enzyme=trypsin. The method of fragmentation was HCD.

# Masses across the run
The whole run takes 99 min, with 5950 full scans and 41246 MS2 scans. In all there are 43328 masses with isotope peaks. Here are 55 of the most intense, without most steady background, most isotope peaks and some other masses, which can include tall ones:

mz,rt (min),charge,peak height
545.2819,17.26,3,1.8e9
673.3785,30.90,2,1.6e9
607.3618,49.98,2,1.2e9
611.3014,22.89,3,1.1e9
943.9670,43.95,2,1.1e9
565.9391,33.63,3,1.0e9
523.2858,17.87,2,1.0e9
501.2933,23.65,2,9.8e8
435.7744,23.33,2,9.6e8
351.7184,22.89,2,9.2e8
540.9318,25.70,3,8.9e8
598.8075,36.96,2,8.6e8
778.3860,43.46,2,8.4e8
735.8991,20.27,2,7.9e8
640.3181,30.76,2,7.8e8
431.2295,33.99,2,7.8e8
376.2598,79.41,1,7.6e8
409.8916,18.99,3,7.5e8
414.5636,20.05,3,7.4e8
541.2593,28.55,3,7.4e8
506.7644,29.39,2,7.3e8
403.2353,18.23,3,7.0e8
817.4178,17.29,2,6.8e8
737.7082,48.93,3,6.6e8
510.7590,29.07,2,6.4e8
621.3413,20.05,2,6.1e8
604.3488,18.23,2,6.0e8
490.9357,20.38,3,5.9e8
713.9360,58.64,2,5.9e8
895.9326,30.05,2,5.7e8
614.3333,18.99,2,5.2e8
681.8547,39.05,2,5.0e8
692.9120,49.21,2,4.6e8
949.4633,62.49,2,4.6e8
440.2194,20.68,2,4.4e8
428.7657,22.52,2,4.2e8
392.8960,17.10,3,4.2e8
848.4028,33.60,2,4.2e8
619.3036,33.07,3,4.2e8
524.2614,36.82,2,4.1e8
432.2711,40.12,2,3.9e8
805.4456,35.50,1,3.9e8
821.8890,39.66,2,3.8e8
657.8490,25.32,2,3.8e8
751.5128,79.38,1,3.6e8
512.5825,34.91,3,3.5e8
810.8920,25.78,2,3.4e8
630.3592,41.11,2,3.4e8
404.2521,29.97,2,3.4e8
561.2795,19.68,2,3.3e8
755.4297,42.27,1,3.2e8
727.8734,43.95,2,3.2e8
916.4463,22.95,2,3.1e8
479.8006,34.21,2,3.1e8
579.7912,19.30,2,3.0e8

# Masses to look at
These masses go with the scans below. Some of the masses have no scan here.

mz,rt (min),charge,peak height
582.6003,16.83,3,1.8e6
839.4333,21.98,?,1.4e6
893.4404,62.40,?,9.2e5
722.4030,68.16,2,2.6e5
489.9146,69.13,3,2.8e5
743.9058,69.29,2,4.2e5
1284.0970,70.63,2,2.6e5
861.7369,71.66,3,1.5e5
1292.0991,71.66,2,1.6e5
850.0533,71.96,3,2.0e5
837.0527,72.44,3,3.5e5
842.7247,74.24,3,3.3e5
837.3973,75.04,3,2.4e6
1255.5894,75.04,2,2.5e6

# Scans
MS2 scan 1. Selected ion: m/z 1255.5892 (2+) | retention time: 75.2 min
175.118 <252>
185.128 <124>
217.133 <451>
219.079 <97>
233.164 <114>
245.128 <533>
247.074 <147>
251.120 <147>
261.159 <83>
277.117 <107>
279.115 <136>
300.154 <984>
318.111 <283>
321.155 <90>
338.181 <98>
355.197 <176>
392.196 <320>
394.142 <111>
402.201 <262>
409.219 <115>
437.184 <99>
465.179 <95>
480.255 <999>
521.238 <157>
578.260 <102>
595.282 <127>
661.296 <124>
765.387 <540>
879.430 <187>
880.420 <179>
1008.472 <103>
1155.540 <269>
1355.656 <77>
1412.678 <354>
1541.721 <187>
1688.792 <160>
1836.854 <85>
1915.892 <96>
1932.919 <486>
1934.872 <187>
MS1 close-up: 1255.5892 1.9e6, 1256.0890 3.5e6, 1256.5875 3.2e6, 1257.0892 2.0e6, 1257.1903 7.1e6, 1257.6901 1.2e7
Marked peaks:
175.118 y1
185.128 b2
217.133 int FP-28
219.079 int DM-28
245.128 int FP
247.074 int DM
251.120 int MF-28
277.117 int FE
279.115 int MF
300.154 b3
318.111 int ADM
321.155 y2-17
338.181 y2
392.196 y3-17
394.142 int DMF
409.219 y3
465.179 int ADMF
480.255 y4
521.238 int PFFE
578.260 b5
595.282 y5
765.387 y7
879.430 y8
1008.472 y9
1412.678 y13
1541.721 y14
1688.792 y15
1915.892 b17
1932.919 y17
Match: IADMFPFFEGTVFENGIDAAYR (0.99)

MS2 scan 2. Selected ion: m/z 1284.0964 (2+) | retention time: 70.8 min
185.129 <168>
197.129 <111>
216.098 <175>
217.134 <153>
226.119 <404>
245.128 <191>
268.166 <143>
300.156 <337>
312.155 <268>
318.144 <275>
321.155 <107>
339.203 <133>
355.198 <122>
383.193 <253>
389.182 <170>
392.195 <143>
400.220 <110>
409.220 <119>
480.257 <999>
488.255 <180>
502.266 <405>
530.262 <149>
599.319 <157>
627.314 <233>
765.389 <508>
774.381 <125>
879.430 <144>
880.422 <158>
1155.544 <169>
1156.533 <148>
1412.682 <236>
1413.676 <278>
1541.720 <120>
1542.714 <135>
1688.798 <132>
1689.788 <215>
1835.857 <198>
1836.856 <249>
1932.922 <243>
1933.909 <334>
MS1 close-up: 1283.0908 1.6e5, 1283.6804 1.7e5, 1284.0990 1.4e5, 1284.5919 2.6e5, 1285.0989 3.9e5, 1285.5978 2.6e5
Marked peaks: no assignments
Match: no confident match

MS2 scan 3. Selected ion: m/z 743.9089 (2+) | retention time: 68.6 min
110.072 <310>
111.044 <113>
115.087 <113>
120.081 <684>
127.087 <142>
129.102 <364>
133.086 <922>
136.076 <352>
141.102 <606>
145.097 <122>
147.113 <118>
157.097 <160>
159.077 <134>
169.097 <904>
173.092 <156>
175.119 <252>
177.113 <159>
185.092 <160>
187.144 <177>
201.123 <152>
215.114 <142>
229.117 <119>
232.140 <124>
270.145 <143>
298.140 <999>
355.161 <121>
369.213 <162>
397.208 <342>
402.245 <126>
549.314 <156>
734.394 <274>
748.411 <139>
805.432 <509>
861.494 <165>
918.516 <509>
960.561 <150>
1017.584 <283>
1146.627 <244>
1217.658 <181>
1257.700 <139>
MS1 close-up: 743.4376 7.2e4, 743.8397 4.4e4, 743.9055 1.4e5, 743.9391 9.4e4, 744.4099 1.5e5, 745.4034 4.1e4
Marked peaks: no assignments
Match: unknown

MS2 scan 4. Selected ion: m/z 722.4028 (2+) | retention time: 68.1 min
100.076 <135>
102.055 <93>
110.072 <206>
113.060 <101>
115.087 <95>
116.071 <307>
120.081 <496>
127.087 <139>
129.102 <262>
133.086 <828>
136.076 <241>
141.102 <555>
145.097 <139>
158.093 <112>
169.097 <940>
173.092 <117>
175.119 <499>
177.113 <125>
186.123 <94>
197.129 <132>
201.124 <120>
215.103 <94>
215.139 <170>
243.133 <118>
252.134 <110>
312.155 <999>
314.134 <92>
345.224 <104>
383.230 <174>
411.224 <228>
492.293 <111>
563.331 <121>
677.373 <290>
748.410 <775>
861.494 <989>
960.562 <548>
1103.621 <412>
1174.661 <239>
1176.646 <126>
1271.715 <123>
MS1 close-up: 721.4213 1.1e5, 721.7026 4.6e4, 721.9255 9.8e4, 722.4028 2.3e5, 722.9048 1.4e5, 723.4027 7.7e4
Marked peaks:
120.081 immonium F
141.102 int PA-28
145.097 a2
158.093 y1-17
169.097 int PA
173.092 b2
175.119 y1
215.103 int AE(+14.02)
215.139 int E(+14.02)V-28
243.133 int E(+14.02)V
252.134 b3-18
312.155 int PAE(+14.02)
345.224 y3
411.224 int PAE(+14.02)V
492.293 y4
563.331 y5
677.373 y6
748.410 y7
861.494 y8
960.562 y9
1103.621 y10
1174.661 y11
1271.715 y12
Match: ATPAE(+14.02)VLANAFGLR (0.90)

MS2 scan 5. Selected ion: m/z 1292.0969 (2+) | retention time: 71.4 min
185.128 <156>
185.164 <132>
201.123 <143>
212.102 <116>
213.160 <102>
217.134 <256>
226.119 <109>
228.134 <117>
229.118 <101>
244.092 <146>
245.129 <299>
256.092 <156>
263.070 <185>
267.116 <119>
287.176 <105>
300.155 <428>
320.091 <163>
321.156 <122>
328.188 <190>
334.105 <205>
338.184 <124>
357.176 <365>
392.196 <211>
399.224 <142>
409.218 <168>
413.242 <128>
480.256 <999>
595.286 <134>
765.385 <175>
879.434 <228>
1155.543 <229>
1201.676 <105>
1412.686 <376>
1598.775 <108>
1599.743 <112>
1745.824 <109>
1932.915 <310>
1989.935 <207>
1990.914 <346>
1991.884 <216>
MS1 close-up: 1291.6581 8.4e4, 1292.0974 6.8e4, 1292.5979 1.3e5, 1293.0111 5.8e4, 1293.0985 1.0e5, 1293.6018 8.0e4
Relative to scan 1, this peptide measures about 73.02 Da heavier. Shared peaks include scan 1's b3, y2, y3, y4, y5, y7, y8 and y13.
Marked peaks:
185.128 b2
201.123 int TV
217.134 int FP-28
229.118 int ID
244.092 int E(+57.02)G
245.129 int FP
263.070 int DM(+15.99)
300.155 b3
321.156 y2-17
334.105 int ADM(+15.99)
338.184 y2
357.176 int GIDA
392.196 y3-17
409.218 y3
480.256 y4
595.286 y5
765.385 y7
879.434 y8
1155.543 y10
1412.686 y13
1598.775 y14
1745.824 y15
1989.935 y17
Match: IADM(+15.99)FPFFE(+57.02)GTVFENGIDAAYR (0.65)

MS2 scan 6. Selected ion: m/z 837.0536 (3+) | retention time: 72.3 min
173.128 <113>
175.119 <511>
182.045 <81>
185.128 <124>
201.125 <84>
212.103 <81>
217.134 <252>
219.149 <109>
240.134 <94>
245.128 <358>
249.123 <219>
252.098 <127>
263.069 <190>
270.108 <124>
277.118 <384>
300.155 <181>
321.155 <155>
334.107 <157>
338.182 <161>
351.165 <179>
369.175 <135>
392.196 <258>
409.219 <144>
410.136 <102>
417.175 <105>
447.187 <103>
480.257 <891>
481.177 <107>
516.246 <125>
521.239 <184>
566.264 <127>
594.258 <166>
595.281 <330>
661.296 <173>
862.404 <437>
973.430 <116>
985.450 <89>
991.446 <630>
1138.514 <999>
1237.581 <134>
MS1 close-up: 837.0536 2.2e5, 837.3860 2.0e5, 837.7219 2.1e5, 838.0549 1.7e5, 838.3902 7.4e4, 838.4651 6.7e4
Against scan 1, the neutral mass is about 1.02 Da lighter. Shared peaks include that scan's b2, b3, y1, y2, y3, y4 and y5.
Marked peaks:
173.128 int TV-28
175.119 y1
185.128 b2
201.125 int TV
217.134 int FP-28
245.128 int FP
249.123 int FE-28
263.069 int DM(+15.99)
277.118 int FE
300.155 b3
321.155 y2-17
334.107 int ADM(+15.99)
338.182 y2
392.196 y3-17
409.219 y3
410.136 int DM(+15.99)F
447.187 b4
480.257 y4
481.177 int ADM(+15.99)F
521.239 int PFFE
566.264 a5
594.258 b5
595.281 y5
862.404 y8
973.430 y9-18
985.450 b8
991.446 y9
1138.514 y10
1237.581 y11
Match: IADM(+15.99)FPFFEGTVFEN(-17.03)GIDAAYR (0.70)

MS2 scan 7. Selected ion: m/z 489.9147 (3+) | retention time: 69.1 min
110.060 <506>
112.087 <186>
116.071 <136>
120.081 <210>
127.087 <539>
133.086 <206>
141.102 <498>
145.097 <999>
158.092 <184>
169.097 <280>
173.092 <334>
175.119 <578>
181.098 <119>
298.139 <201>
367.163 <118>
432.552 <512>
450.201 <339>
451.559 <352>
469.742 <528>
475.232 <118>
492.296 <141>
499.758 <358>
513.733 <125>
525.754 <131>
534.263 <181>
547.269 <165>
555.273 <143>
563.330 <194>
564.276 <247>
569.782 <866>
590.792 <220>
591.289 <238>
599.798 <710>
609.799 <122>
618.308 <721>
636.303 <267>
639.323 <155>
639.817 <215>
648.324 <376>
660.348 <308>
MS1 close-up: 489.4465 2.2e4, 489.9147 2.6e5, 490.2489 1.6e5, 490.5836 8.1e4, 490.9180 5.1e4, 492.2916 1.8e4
Marked peaks:
112.087 immonium R-17
120.081 immonium F
141.102 int PA-28
145.097 a2
158.092 y1-17
169.097 int PA
173.092 b2
175.119 y1
432.552 y12^3+
492.296 y4
555.273 y10-18^2+
563.330 y5
564.276 y10^2+
590.792 y11-18^2+
591.289 y11-17^2+
599.798 y11^2+
639.323 y12-18^2+
639.817 y12-17^2+
648.324 y12^2+
660.348 y6-17
Match: ATPAEVLANAFGLR with a calcium ion in place of two protons (+37.947 Da) (unlocalised) (0.40)

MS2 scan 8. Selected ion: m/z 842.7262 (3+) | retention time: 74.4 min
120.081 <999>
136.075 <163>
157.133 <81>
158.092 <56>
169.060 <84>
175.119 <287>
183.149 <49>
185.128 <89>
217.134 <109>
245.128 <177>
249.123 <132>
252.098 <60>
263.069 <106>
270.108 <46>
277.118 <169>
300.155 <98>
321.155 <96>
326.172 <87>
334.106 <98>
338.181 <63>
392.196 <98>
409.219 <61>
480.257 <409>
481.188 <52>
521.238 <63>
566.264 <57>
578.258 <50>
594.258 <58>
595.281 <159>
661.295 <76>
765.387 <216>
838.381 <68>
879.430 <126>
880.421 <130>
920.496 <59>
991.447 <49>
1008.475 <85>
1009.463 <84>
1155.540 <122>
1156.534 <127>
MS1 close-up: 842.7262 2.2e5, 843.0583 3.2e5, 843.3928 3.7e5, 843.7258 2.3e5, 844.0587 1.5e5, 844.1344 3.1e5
Relative to scan 1, the neutral mass is about 15.99 Da heavier. Shared peaks include that scan's y1, y2, y3, y4, y5, y7, y8 and y9. Shifted by that mass: that scan's b5 to 594.258.
Marked peaks:
120.081 immonium F
136.075 immonium Y
157.133 a2
158.092 y1-17
175.119 y1
185.128 b2
217.134 int FP-28
245.128 int FP
249.123 int FE-28
263.069 int DM(+15.99)
277.118 int FE
300.155 b3
321.155 y2-17
334.106 int ADM(+15.99)
338.181 y2
392.196 y3-17
409.219 y3
480.257 y4
521.238 int PFFE
566.264 a5
578.258 y5-17
594.258 b5
595.281 y5
765.387 y7
838.381 b7
879.430 y8
991.447 y9-17
1008.475 y9
1155.540 y10
1156.534 y10 iso1
Match: IADM(+15.99)FPFFEGTVFENGIDAAYR (0.99)

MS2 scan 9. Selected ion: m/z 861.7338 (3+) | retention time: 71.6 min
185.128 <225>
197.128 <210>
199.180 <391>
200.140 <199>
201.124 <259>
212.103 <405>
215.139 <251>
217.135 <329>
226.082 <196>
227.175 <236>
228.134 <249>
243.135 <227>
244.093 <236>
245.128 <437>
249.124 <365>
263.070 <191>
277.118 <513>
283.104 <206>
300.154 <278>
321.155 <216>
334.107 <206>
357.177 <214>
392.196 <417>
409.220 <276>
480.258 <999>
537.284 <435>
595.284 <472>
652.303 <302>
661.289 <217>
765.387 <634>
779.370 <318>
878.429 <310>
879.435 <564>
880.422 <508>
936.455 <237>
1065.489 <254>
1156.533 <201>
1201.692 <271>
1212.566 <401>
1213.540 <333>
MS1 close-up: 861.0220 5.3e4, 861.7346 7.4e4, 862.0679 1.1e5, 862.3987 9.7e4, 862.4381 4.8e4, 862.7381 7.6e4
Marked peaks:
185.128 b2
300.154 b3
321.155 y2-17
334.107 int ADM(+15.99)
357.177 int GIDA
392.196 y3-17
409.220 y3
480.258 y4
595.284 y5
765.387 y7
879.435 y8
1065.489 y9
1212.566 y10
Match: IADM(+15.99)FPFFEGTVFE(+57.02)NGIDAAYR (0.35)

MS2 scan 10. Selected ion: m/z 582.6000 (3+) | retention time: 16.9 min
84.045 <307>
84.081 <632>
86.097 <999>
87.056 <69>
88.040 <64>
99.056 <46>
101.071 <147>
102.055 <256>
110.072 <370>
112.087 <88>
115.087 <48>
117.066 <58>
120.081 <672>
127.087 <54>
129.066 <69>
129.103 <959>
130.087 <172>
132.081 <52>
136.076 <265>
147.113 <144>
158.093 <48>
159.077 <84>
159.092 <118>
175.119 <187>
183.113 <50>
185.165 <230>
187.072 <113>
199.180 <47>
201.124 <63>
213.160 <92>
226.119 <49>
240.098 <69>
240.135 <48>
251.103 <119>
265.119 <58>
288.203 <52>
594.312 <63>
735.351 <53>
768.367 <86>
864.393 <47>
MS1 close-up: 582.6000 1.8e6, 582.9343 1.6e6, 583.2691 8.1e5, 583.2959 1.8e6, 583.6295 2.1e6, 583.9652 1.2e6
Marked peaks:
84.045 immonium E-18
84.081 immonium K-17
88.040 immonium D
102.055 immonium E
120.081 immonium F
129.103 y1-18
130.087 y1-17
147.113 y1
735.351 y6
864.393 y7
Match: SKGEGEFFESDKEEK (0.60)

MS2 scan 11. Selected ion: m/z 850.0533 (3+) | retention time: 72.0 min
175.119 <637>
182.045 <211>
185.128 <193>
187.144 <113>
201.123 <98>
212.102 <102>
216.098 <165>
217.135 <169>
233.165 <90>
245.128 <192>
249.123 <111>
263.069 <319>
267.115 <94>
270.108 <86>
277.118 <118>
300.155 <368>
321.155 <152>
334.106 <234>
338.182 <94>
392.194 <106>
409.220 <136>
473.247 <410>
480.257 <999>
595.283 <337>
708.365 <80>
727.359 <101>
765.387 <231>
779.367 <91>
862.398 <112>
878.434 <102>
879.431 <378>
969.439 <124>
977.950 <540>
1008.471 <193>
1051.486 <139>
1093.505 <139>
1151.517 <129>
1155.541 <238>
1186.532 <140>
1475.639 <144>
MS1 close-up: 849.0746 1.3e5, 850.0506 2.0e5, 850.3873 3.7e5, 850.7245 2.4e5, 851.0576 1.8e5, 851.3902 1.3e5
Compared with scan 8, the neutral mass is about 21.98 Da heavier. Shared peaks include scan 8's y2, y3, y4, y5, y7, y8, y9 and y10.
Marked peaks:
175.119 y1
185.128 b2
201.123 int TV
217.135 int FP-28
245.128 int FP
249.123 int FE-28
263.069 int DM(+15.99)
277.118 int FE
300.155 b3
321.155 y2-17
334.106 int ADM(+15.99)
338.182 y2
392.194 y3-17
409.220 y3
480.257 y4
595.283 y5
708.365 y6
765.387 y7
862.398 y8-17
879.431 y8
969.439 y17-17^2+
977.950 y17^2+
1008.471 y9
1051.486 y18^2+
1155.541 y10
Match: IADM(+15.99)FPFFEGTVFENGIDAAYR with a sodium ion in place of a proton (+21.982 Da) (unlocalised) (0.90)

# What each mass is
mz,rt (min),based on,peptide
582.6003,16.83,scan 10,SKGEGEFFESDKEEK (uncertain)
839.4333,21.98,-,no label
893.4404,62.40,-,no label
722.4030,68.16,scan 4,ATPAE(+14.02)VLANAFGLR
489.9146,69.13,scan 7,"ATPAEVLANAFGLR, carrying a calcium ion in place of two protons (+37.947 Da) at an undetermined site (only a guess)"
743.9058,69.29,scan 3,no label
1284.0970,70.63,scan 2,no label
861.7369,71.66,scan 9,IADM(+15.99)FPFFEGTVFE(+57.02)NGIDAAYR (only a guess)
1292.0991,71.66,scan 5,IADM(+15.99)FPFFE(+57.02)GTVFENGIDAAYR (uncertain)
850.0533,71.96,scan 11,"IADM(+15.99)FPFFEGTVFENGIDAAYR and a sodium ion in place of a proton (+21.982 Da), position not fixed by the fragments"
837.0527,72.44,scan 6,IADM(+15.99)FPFFEGTVFEN(-17.03)GIDAAYR (uncertain)
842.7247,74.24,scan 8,IADM(+15.99)FPFFEGTVFENGIDAAYR
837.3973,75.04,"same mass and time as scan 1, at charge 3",IADMFPFFEGTVFENGIDAAYR
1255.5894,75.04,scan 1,IADMFPFFEGTVFENGIDAAYR